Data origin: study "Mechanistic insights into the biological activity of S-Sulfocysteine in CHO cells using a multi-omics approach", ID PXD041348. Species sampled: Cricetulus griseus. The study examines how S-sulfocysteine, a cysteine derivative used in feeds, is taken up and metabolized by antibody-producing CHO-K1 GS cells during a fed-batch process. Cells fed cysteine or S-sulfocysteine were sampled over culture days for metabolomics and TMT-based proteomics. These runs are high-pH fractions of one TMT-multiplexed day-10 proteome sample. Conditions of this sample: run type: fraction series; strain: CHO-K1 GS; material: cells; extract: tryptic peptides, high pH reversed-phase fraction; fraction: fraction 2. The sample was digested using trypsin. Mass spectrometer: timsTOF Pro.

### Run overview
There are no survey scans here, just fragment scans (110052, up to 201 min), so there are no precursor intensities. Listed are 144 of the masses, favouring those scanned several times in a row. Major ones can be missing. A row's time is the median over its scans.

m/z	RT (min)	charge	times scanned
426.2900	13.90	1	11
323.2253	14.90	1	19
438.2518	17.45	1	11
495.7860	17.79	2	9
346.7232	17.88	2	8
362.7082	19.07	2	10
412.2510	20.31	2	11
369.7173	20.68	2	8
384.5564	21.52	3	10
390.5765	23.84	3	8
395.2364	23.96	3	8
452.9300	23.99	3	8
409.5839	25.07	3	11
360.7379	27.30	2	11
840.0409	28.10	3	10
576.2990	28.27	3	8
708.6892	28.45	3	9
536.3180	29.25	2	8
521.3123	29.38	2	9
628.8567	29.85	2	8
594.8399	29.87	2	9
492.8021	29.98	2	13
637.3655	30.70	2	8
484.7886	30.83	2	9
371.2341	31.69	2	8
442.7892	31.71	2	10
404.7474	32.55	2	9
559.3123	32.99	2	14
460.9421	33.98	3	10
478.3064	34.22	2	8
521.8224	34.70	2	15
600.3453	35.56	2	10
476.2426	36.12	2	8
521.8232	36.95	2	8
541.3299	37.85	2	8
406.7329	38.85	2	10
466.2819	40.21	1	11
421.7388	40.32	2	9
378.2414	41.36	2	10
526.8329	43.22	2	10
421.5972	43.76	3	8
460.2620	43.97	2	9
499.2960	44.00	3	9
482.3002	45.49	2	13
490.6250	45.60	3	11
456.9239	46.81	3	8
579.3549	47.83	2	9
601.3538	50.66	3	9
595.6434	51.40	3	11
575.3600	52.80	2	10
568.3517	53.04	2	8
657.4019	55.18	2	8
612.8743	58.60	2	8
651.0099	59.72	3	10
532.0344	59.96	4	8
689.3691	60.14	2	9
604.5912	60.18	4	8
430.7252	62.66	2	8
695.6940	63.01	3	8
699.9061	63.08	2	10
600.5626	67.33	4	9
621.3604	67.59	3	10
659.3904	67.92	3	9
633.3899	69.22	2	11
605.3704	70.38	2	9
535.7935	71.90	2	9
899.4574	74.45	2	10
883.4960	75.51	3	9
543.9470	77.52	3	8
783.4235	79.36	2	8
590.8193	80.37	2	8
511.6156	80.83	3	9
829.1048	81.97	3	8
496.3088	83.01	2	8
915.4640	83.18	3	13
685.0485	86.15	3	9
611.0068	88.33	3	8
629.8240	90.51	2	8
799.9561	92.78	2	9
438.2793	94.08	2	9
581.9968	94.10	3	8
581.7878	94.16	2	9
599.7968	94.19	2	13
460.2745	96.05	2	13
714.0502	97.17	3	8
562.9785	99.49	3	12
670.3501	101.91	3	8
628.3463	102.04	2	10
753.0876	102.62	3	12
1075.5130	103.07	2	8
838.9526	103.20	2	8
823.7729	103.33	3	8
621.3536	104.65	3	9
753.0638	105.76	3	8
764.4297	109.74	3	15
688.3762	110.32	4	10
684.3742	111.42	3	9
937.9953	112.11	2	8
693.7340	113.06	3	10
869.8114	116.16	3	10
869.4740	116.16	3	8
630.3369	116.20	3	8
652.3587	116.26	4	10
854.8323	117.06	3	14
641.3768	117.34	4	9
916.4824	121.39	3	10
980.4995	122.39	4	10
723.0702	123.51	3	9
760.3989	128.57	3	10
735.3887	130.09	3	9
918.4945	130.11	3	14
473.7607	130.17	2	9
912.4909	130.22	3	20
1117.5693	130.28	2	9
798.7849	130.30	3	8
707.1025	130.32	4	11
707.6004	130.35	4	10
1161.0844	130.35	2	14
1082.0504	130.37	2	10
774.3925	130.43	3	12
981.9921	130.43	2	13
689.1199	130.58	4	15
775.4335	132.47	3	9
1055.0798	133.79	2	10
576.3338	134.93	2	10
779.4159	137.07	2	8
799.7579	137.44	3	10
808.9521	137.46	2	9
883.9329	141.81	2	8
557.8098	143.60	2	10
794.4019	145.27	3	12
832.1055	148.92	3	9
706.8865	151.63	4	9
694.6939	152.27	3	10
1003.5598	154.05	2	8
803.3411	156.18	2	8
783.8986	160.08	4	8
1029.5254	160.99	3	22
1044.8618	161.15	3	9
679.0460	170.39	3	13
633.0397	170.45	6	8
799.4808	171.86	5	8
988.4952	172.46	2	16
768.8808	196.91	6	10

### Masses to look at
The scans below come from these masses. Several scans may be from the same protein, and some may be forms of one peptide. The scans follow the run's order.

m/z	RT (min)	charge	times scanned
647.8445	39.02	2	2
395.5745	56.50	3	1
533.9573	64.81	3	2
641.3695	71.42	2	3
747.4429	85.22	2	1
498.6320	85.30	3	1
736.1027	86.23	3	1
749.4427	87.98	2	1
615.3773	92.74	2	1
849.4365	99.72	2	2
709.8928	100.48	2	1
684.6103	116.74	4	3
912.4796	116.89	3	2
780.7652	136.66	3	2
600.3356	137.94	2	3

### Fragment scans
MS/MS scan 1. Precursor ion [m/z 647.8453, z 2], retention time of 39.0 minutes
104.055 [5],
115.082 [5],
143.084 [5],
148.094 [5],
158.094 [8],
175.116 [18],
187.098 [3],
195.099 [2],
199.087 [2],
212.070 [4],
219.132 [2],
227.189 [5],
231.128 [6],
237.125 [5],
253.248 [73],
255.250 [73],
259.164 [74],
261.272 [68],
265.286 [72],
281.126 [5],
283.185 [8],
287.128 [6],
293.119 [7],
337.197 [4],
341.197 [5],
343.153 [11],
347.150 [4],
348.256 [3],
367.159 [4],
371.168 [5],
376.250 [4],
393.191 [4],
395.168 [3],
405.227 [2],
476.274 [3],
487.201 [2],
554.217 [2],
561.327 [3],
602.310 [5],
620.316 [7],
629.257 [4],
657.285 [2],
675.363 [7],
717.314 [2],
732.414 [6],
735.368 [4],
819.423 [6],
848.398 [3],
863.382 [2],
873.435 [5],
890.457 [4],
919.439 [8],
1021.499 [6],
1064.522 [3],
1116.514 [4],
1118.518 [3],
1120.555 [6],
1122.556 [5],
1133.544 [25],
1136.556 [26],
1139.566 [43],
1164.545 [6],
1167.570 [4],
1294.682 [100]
Matched peaks:
- 175.116: y1 +R
- 405.227: y3 +MV
- 620.316: y6 +GSA
- 848.398: y8 +NN
- 919.439: y9 +A
- 376.250: b1 +[TMTpro]-A
- 561.327: b3 +AN
- 675.363: b4 +N
- 819.423: b6 +GS
- 890.457: b7 +A
- 1021.499: b8 +M
- 1120.555: b9 +V
- 158.094: y1-NH3
- 602.310: y6-H2O
- 873.435: b7-NH3
- 348.256: a1
- 1294.682: precursor
- 104.055: Imm-M
Ranked matches:
* [TMTpro]-AANNGSAMVR - good
Protein: Enhancer of mRNA-decapping protein 4 (Edc4, A0A9J7FMR8)

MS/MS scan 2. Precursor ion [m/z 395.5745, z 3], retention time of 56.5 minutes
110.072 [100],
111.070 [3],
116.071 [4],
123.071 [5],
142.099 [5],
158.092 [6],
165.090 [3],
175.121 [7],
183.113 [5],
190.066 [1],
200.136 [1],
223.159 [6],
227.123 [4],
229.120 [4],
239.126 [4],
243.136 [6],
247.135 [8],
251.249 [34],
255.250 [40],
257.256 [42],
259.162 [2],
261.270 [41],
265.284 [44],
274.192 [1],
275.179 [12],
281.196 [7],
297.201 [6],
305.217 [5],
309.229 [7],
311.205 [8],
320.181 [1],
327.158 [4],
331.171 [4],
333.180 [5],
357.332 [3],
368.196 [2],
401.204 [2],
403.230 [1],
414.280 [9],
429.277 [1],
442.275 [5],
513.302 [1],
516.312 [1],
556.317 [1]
Matched peaks:
- 175.121: y1 +R
- 274.192: y2 +V
- 403.230: y3 +E
- 516.312: y4 +I
- 442.275: b1 +[TMTpro]-H
- 556.317: b2 +N
- 158.092: y1-NH3
- 414.280: a1
- 110.072: Imm-H
- 305.217: whole tag
Ranked matches:
* [TMTpro]-HNLIEVR - firm
Protein: Sulfide:quinone oxidoreductase, mitochondrial (Sqor, A0A8C2MSC4)

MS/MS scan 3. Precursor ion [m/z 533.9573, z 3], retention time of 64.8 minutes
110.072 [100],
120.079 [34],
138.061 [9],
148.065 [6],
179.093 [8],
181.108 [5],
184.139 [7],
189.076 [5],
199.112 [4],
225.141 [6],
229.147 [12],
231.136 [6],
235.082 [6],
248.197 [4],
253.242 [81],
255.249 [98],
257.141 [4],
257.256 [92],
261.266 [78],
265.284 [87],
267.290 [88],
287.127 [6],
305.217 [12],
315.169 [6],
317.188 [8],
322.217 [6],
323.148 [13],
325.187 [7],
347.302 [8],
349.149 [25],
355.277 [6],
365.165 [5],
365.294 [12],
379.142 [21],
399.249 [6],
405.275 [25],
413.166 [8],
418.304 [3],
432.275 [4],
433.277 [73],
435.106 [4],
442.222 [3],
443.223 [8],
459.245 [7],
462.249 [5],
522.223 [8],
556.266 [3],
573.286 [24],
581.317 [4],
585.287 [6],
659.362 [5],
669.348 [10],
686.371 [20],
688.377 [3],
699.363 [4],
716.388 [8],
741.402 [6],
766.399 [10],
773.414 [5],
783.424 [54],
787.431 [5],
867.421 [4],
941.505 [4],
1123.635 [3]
Matched peaks:
- 459.245: y3 +HFR
- 573.286: y4 +N
- 686.371: y5 +L
- 783.424: y6 +P
- 433.277: b1 +[TMTpro]-Q
- 659.362: b3 +PE
- 716.388: b4 +G
- 442.222: y3-NH3
- 556.266: y4-NH3
- 669.348: y5-NH3
- 766.399: y6-NH3
- 462.249: y8-H2O²⁺
- 699.363: b4-NH3
- 405.275: a1
- 325.187: int. PLN
- 110.072: Imm-H
- 120.079: Imm-F
Ranked matches:
* [TMTpro]-QPEGTPLNHFR - firm
Protein: Enhancer of mRNA-decapping protein 4 (Edc4, A0A9J7FMR8)

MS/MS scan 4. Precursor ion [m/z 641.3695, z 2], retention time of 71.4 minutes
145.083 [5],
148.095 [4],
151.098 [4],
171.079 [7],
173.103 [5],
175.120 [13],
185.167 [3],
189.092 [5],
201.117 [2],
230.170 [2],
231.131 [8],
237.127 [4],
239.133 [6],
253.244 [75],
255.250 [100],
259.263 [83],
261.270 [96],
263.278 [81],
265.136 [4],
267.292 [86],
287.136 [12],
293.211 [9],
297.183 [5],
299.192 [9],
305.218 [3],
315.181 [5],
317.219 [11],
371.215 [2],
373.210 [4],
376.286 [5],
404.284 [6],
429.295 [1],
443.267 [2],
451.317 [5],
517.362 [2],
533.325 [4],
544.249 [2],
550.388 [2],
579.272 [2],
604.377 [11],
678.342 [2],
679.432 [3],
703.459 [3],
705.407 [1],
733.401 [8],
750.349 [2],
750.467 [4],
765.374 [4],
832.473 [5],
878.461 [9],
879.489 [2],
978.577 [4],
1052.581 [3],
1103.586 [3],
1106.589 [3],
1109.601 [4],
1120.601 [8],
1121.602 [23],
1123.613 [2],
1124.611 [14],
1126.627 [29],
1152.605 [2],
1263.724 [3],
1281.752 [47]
Matched peaks:
- 175.120: y1 +R
- 579.272: y5
- 678.342: y6 +V
- 765.374: y7 +S
- 878.461: y8 +I
- 404.284: b1 +[TMTpro]-V
- 517.362: b2 +I
- 703.459: b4 +SV
- 978.577: b7 +STS
- 287.136: y2-NH3
- 376.286: a1
Ranked matches:
* [TMTpro]-VISVSTSER - good
Protein: Enhancer of mRNA-decapping protein 4 (Edc4, A0A9J7FMR8)

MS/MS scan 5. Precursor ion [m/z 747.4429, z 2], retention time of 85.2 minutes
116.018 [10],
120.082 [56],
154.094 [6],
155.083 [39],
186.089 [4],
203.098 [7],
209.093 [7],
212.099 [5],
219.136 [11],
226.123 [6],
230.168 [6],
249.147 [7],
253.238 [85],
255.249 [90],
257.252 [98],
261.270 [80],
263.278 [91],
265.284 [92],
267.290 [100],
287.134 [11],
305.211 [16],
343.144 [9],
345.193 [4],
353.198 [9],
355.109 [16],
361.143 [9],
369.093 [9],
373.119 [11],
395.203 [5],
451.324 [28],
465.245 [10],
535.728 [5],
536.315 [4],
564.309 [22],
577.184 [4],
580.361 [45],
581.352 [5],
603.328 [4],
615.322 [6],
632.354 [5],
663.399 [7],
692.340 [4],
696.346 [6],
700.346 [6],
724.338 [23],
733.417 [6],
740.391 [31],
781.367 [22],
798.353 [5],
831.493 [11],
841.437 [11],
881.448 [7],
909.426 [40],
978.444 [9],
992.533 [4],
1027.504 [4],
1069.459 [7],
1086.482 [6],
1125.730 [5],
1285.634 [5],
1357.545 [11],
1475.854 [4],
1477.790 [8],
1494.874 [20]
Matched peaks:
- 451.324: y1 +K[TMTpro]
- 663.399: y3 +PD
- 831.493: b5
Ranked matches:
* [TMTpro]-VAELNPDK[TMTpro] - fair
Protein: Sulfide:quinone oxidoreductase, mitochondrial (Sqor, A0A8C2MSC4), if the peptide is right
Likely also present: [TMTpro]-C[Carbamidomethyl]VC[Carbamidomethyl]GQC[Carbamidomethyl]QC[Carbamidomethyl]TEPGAFGETC[Carbamidomethyl]EK[TMTpro]/4 at m/z 747.33, with y2 580.361, y3 740.391, b4 781.367, y4 841.437, b5 909.426, y6 1027.504, b6 1069.459, b8 1357.545

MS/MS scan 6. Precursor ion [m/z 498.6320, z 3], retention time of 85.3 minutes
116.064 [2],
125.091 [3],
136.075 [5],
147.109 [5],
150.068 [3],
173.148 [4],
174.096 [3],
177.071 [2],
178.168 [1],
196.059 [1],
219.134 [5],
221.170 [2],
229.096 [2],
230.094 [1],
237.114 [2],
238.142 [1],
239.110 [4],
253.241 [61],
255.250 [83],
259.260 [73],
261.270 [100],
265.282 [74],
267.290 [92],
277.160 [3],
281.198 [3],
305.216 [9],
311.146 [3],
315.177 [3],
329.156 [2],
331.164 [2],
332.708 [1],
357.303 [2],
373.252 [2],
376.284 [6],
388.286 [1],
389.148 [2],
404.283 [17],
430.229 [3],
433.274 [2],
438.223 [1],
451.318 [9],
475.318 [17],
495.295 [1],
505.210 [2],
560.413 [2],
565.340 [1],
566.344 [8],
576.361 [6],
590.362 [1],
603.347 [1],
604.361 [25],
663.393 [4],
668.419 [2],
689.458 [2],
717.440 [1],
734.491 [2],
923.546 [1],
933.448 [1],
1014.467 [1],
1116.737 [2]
Matched peaks:
- 451.318: y1 +K[TMTpro]
- 566.344: y2 +D
- 663.393: y3 +P
- 404.283: b1 +[TMTpro]-V
- 475.318: b2 +A
- 604.361: b3 +E
- 717.440: b4 +L
- 376.284: a1
- 576.361: a3
Ranked matches:
* [TMTpro]-VAELNPDK[TMTpro] - good
Protein: Sulfide:quinone oxidoreductase, mitochondrial (Sqor, A0A8C2MSC4)

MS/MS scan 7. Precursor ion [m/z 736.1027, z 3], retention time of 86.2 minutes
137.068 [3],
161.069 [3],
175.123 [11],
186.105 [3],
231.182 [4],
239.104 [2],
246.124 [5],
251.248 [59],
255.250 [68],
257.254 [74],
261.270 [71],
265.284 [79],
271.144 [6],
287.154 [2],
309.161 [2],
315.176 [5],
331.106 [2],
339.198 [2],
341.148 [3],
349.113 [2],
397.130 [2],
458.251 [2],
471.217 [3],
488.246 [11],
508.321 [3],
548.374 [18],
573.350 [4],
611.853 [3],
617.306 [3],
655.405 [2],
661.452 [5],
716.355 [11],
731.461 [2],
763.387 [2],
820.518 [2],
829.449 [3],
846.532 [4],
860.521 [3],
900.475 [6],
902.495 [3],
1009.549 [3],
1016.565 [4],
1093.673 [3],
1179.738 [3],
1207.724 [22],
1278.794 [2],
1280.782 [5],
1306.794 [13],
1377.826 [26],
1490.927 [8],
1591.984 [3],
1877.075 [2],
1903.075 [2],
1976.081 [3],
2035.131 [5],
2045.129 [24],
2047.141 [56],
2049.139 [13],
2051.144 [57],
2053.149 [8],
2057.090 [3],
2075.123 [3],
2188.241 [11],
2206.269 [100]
Matched peaks:
- 488.246: y4
- 716.355: y6 +VE
- 829.449: y7 +I
- 900.475: y8 +A
- 1093.673: b5
- 1207.724: b6 +N
- 1306.794: b7 +V
- 1377.826: b8 +A
- 1490.927: b9 +I
- 1016.565: b14²⁺
- 471.217: y4-NH3
- 1278.794: a7
- 2206.269: precursor
Ranked matches:
* [TMTpro]-K[TMTpro]VGAENVAIVEPSER - good
Protein: Sulfide:quinone oxidoreductase, mitochondrial (Sqor, A0A8C2MSC4)

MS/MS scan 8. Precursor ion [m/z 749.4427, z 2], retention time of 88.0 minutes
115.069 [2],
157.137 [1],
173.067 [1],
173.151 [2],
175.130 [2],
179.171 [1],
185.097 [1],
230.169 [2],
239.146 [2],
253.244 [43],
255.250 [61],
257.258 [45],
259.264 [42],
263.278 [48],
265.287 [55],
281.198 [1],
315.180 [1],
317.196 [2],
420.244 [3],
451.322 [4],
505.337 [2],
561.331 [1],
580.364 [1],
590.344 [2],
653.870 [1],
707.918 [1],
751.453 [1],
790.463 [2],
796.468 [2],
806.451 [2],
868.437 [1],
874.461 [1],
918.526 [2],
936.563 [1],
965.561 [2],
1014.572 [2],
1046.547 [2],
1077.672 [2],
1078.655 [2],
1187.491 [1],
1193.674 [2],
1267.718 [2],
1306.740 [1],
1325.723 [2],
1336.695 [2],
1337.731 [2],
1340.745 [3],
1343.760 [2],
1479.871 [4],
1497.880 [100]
Matched peaks:
- 451.322: y1 +K[TMTpro]
- 580.364: y2 +E
- 965.561: y6
- 1078.655: y7 +I
- 420.244: b1 +[TMTpro]-D
- 590.344: b3 +IG
- 918.526: b6 +LTN
- 505.337: a2
- 1497.880: precursor
Ranked matches:
* [TMTpro]-DIGLTNEK[TMTpro] - tentative
* [TMTpro]-DLGNTLEK[TMTpro] - speculative

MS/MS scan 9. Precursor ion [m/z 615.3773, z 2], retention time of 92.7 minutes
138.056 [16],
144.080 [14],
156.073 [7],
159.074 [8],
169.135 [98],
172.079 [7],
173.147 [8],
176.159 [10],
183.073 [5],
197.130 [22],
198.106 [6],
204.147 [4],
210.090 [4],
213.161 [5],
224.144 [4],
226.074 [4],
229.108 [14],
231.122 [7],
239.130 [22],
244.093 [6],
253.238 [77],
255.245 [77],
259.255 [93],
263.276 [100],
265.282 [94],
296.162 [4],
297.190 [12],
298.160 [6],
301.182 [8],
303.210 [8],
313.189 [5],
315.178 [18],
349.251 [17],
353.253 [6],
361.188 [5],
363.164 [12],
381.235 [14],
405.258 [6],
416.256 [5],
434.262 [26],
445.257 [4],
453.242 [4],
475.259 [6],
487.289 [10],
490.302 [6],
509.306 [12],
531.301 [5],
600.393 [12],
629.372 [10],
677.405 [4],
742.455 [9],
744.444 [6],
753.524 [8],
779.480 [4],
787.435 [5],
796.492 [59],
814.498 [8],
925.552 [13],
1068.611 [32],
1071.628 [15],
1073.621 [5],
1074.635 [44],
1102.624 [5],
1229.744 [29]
Matched peaks:
- 416.256: y3 +QLR
- 487.289: y4 +A
- 600.393: y5 +L
- 796.492: y7 +PV
- 434.262: b1 +[TMTpro]-E
- 531.301: b2 +P
- 814.498: b5 +VLA
- 779.480: y7-NH3
- 1229.744: precursor
Ranked matches:
* [TMTpro]-EPVLAQLR - good
Protein: Enhancer of mRNA-decapping protein 4 (Edc4, A0A9J7FMR8)

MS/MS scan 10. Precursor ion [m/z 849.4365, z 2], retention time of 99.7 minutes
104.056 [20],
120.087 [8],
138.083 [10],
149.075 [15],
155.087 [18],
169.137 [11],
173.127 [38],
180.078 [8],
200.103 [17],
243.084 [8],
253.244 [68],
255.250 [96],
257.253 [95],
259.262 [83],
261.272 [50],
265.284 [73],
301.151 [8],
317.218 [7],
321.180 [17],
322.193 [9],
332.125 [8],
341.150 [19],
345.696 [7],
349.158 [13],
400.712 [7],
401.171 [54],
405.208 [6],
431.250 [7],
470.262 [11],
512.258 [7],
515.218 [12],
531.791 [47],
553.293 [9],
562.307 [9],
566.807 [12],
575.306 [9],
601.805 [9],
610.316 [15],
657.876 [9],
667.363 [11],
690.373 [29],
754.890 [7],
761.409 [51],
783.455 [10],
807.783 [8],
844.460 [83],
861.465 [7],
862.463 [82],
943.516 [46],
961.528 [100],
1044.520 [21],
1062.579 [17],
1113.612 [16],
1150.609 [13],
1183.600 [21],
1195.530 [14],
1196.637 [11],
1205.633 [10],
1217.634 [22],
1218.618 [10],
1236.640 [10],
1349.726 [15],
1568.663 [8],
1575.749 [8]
Matched peaks:
- 349.158: y3 +MQA
- 562.307: b2 +[TMTpro]-EQ
- 690.373: b3 +Q
- 761.409: b4 +A
- 862.463: b5 +T
- 961.528: b6 +V
- 1062.579: b7 +T
- 1236.640: b9 +SS
- 1349.726: b10 +I
- 200.103: y2-H2O
- 332.125: y3-NH3
- 844.460: b5-H2O
- 943.516: b6-H2O
- 1218.618: b9-H2O
- 301.151: int. QAT
Ranked matches:
* [TMTpro]-EQQATVTSSIMQA - firm
Protein: Enhancer of mRNA-decapping protein 4 (Edc4, A0A9J7FMR8)

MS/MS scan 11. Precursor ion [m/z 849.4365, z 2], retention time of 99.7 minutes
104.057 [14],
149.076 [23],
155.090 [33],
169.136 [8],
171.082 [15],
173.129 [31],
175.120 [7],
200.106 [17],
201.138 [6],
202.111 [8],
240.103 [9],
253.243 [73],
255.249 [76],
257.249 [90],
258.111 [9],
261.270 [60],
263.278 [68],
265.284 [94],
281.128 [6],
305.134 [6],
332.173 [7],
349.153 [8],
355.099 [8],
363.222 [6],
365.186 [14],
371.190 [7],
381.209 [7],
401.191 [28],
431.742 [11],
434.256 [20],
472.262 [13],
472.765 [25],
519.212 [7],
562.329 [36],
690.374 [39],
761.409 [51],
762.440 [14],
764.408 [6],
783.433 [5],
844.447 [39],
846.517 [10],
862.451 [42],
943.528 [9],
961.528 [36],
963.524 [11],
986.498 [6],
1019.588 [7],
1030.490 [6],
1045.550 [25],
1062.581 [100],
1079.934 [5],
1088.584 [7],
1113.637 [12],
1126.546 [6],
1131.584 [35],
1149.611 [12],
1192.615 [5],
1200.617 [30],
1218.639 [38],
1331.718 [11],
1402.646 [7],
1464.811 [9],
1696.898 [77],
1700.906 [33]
The same precursor as scan 10 and at about the same time. The peaks in common include scan 10's b3, b4, b5, b6, b7 and y3.
Matched peaks:
- 349.153: y3 +MQA
- 434.256: b1 +[TMTpro]-E
- 690.374: b3 +QQ
- 761.409: b4 +A
- 862.451: b5 +T
- 961.528: b6 +V
- 1062.581: b7 +T
- 1149.611: b8 +S
- 844.447: b5-H2O
- 1045.550: b7-NH3
- 1131.584: b8-H2O
- 1218.639: b9-H2O
- 1331.718: b10-H2O
Ranked matches:
* [TMTpro]-EQQATVTSSIMQA - firm
Protein: Enhancer of mRNA-decapping protein 4 (Edc4, A0A9J7FMR8)

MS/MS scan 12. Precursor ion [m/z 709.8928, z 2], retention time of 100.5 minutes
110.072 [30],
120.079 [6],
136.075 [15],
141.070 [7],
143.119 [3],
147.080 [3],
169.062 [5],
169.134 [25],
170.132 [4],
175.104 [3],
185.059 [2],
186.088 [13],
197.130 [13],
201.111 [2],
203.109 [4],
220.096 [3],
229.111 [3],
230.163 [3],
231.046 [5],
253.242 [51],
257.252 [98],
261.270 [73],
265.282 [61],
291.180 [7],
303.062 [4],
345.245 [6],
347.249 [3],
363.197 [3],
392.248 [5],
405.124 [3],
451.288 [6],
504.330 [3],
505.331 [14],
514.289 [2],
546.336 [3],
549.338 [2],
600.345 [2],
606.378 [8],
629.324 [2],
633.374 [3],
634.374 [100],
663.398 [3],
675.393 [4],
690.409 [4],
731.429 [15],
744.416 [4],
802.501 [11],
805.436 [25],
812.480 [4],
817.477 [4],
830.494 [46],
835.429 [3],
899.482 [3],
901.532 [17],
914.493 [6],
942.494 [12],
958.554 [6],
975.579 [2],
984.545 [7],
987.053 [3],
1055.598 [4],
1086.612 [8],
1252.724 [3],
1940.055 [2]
Matched peaks:
- 220.096: y2 +SN
- 392.248: b1 +[TMTpro]-S
- 505.331: b2 +L
- 634.374: b3 +E
- 731.429: b4 +P
- 830.494: b5 +V
- 901.532: b6 +A
- 958.554: b7 +G
- 1086.612: b8 +Q
- 812.480: b5-H2O
- 606.378: a3
- 802.501: a5
Ranked matches:
* [TMTpro]-SLEPVAGQLSN - firm
Protein: Enhancer of mRNA-decapping protein 4 (Edc4, A0A9J7FMR8)

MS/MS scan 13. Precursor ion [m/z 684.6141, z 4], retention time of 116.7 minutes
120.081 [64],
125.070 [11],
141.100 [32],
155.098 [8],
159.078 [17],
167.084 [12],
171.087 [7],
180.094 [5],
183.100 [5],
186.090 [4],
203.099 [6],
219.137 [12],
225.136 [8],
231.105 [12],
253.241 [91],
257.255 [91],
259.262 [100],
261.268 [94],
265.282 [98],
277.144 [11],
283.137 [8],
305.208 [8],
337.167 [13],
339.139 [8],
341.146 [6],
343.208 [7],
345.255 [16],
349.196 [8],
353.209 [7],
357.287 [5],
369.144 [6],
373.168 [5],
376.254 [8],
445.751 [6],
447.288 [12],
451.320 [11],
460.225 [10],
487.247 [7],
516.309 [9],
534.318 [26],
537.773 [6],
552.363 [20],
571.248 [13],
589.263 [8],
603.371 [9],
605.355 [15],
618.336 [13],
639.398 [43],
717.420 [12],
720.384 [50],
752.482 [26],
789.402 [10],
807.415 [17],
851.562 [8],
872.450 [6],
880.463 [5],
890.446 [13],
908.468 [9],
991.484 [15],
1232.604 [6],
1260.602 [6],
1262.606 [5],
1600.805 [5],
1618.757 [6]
Matched peaks:
- 451.320: y1 +K[TMTpro]
- 552.363: y2 +T
- 639.398: y3 +S
- 752.482: y4 +L
- 851.562: y5 +V
- 376.254: b1 +[TMTpro]-A
- 447.288: b2 +A
- 534.318: b3 +S
- 605.355: b4 +A
- 720.384: b5 +D
- 807.415: b6 +S
- 908.468: b7 +T
- 516.309: b3-H2O
- 789.402: b6-H2O
- 890.446: b7-H2O
- 1618.757: b15-H2O
- 880.463: a7
- 341.146: int. PADG
- 589.263: int. PADGFT
- 120.081: Imm-F
Ranked matches:
* [TMTpro]-AASADSTTEGTPADGFTVLSTK[TMTpro] - firm
Protein: Core histone macro-H2A (LOC100771856, A0A9J7JIW9)

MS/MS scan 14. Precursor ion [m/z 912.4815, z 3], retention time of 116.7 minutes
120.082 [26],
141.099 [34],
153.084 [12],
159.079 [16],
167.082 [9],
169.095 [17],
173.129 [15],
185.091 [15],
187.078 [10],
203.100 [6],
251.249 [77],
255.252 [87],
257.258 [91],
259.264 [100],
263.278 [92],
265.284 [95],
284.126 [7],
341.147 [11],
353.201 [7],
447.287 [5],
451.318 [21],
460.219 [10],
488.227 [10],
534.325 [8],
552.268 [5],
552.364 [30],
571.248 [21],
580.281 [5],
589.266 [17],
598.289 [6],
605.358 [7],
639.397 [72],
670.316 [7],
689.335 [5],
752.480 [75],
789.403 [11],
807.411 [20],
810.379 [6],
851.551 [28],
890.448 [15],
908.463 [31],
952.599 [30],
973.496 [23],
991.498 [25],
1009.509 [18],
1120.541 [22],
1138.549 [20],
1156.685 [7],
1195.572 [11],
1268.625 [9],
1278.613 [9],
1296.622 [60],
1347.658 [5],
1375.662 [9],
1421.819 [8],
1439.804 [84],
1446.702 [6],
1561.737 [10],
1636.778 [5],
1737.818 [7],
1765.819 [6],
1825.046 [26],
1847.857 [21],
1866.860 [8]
Same neutral mass as scan 13, at another charge and at about the same time. Shared peaks include that scan's b4, b6, b7, y1, y2, y3, y4 and y5.
Matched peaks:
- 451.318: y1 +K[TMTpro]
- 552.364: y2 +T
- 639.397: y3 +S
- 752.480: y4 +L
- 851.551: y5 +V
- 952.599: y6 +T
- 1156.685: y8 +GF
- 1439.804: y11 +PAD
- 447.287: b2 +[TMTpro]-AA
- 534.325: b3 +S
- 605.358: b4 +A
- 807.411: b6 +DS
- 908.463: b7 +T
- 1009.509: b8 +T
- 1138.549: b9 +E
- 1195.572: b10 +G
- 1296.622: b11 +T
- 789.403: b6-H2O
- 890.448: b7-H2O
- 991.498: b8-H2O
- 1120.541: b9-H2O
- 1278.613: b11-H2O
- 1375.662: b12-H2O
- 1446.702: b13-H2O
- 1561.737: b14-H2O
- 1765.819: b16-H2O
- 1866.860: b17-H2O
- 1268.625: a11
- 169.095: int. PA
- 185.091: int. TT-H2O
- 203.100: int. TT
- 341.147: int. PADG
- 120.082: Imm-F
Ranked matches:
* [TMTpro]-AASADSTTEGTPADGFTVLSTK[TMTpro] - firm
Protein: Core histone macro-H2A (LOC100771856, A0A9J7JIW9)

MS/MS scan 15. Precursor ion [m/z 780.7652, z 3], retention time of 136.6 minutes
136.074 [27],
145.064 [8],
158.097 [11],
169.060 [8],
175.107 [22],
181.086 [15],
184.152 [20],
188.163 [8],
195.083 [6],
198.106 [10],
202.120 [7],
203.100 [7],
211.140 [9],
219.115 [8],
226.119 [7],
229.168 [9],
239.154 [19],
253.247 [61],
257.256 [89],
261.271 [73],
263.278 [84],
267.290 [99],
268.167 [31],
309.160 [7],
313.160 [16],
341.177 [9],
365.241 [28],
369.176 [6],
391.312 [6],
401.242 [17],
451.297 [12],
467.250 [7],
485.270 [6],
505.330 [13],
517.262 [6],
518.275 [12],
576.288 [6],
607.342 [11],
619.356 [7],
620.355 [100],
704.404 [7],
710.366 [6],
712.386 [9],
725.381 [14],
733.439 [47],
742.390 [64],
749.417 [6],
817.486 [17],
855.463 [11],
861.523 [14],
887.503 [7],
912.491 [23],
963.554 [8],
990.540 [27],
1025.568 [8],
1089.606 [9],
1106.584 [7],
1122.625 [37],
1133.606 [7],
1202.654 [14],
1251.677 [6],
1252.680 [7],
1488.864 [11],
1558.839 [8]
Matched peaks:
- 742.390: y7
- 855.463: y8 +L
- 912.491: y9 +G
- 1025.568: y10 +L
- 1122.625: y11 +P
- 1251.677: y12 +E
- 505.330: b2 +[TMTpro]-SL
- 620.355: b3 +D
- 733.439: b4 +L
- 990.540: b6 +QE
- 1089.606: b7 +V
- 268.167: int. PLG
- 1252.680: y12 13C
Ranked matches:
* [TMTpro]-SLDLQEVEPLGLPQASPSR - firm
Protein: Enhancer of mRNA-decapping protein 4 (Edc4, A0A9J7FMR8)

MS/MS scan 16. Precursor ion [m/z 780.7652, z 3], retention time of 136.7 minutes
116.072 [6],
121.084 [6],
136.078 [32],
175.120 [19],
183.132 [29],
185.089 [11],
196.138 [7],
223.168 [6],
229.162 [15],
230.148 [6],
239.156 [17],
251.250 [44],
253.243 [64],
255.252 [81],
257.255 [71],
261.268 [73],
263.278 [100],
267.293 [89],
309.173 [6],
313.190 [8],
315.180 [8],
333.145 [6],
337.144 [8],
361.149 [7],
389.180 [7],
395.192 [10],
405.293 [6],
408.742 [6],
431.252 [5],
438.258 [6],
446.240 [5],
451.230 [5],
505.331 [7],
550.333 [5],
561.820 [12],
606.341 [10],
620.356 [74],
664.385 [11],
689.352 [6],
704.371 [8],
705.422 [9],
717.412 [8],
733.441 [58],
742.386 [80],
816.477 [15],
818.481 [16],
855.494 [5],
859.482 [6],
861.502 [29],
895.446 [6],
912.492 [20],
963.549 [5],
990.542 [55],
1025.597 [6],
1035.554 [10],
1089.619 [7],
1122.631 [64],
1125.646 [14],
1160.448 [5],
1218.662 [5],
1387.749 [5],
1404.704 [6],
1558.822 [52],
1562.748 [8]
Same precursor as scan 15 and at about the same time. Recurring here: scan 15's b2, b3, b4, b6, b7, y7, y9 and y11.
Matched peaks:
- 175.120: y1 +R
- 446.240: y4 +SPS
- 742.386: y7 +PQA
- 912.492: y9 +GL
- 1122.631: y11 +PL
- 561.820: y11²⁺
- 505.331: b2 +[TMTpro]-SL
- 620.356: b3 +D
- 733.441: b4 +L
- 861.502: b5 +Q
- 990.542: b6 +E
- 1089.619: b7 +V
- 1218.662: b8 +E
Ranked matches:
* [TMTpro]-SLDLQEVEPLGLPQASPSR - firm
Protein: Enhancer of mRNA-decapping protein 4 (Edc4, A0A9J7FMR8)

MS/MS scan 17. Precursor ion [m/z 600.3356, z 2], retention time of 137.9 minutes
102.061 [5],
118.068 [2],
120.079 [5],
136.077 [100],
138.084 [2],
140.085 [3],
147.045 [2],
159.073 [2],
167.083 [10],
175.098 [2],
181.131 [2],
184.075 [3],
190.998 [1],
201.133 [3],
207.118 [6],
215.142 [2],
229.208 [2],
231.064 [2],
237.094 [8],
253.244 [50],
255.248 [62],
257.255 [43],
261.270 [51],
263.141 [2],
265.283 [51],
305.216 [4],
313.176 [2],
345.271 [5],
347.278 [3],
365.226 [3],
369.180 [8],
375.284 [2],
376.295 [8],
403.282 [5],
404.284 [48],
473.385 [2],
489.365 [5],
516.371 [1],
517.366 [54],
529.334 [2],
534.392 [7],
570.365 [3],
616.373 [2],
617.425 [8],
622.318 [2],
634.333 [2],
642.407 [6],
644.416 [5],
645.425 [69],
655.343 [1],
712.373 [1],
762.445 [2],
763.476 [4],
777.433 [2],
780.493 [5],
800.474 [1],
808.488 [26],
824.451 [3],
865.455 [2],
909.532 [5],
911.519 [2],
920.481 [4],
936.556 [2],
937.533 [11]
Matched peaks:
- 263.141: y2 +ML
- 404.284: b1 +[TMTpro]-V
- 517.366: b2 +I
- 645.425: b3 +Q
- 808.488: b4 +Y
- 937.533: b5 +E
- 617.425: a3
- 780.493: a4
- 909.532: a5
- 136.077: Imm-Y
- 305.216: whole tag
Ranked matches:
* [TMTpro]-VIQYEML - good
Protein: Sulfide:quinone oxidoreductase, mitochondrial (Sqor, A0A8C2MSC4)

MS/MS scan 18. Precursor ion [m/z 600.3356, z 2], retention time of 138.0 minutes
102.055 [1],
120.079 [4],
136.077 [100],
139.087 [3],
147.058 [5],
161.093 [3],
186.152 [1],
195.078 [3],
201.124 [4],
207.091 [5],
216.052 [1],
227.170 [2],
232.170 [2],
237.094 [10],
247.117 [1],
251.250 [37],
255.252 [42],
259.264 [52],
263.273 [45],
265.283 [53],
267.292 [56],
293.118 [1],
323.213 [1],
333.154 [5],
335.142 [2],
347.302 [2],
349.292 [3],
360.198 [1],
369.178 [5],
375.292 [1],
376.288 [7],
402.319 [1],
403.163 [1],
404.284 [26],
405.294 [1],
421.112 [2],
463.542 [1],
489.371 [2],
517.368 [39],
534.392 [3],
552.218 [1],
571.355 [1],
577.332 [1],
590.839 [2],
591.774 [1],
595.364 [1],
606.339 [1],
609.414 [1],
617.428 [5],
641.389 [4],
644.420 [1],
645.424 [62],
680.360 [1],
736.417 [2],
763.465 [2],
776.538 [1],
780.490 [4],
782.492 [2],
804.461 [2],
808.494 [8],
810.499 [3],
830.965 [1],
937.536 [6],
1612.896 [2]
Same precursor as scan 17 and at about the same time. The peaks in common include scan 17's b1, b2, b3, b4 and b5.
Matched peaks:
- 404.284: b1 +[TMTpro]-V
- 517.368: b2 +I
- 645.424: b3 +Q
- 808.494: b4 +Y
- 937.536: b5 +E
- 376.288: a1
- 489.371: a2
- 617.428: a3
- 552.218: int. QYEM
- 102.055: Imm-E
- 136.077: Imm-Y
Ranked matches:
* [TMTpro]-VIQYEML - good
Protein: Sulfide:quinone oxidoreductase, mitochondrial (Sqor, A0A8C2MSC4)

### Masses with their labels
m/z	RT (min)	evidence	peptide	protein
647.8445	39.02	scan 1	[TMTpro]-AANNGSAMVR	Edc4
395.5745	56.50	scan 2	[TMTpro]-HNLIEVR	Sqor
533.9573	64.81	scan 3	[TMTpro]-QPEGTPLNHFR	Edc4
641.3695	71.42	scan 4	[TMTpro]-VISVSTSER	Edc4
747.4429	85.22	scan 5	[TMTpro]-VAELNPDK[TMTpro] (uncertain)	Sqor, if the peptide is right
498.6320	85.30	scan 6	[TMTpro]-VAELNPDK[TMTpro]	Sqor
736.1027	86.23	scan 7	[TMTpro]-K[TMTpro]VGAENVAIVEPSER	Sqor
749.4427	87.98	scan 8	[TMTpro]-DIGLTNEK[TMTpro] (only a guess)	-
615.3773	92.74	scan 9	[TMTpro]-EPVLAQLR	Edc4
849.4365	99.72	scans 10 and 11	[TMTpro]-EQQATVTSSIMQA	Edc4
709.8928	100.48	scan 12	[TMTpro]-SLEPVAGQLSN	Edc4
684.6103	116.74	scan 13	[TMTpro]-AASADSTTEGTPADGFTVLSTK[TMTpro]	Core histone macro-H2A (A0A9J7JIW9)
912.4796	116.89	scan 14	[TMTpro]-AASADSTTEGTPADGFTVLSTK[TMTpro]	Core histone macro-H2A (A0A9J7JIW9)
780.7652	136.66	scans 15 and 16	[TMTpro]-SLDLQEVEPLGLPQASPSR	Edc4
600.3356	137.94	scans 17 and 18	[TMTpro]-VIQYEML	Sqor

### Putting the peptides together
- Scans 1, 3, 4, 9, 10, 11, 12, 15 and 16: 7 peptides of Enhancer of mRNA-decapping protein 4 (Edc4, A0A9J7FMR8). These scans cover residues 151-169, 223-233, 726-744, 1077-1087, 1187-1194 and 1252-1264 of its 1420 residues.
- Scans 2, 6, 7, 17 and 18: 4 peptides of Sulfide:quinone oxidoreductase, mitochondrial (Sqor, A0A8C2MSC4). These scans cover residues 66-80, 119-126, 262-268 and 287-293 of its 451 residues. Scan 5 may belong here too.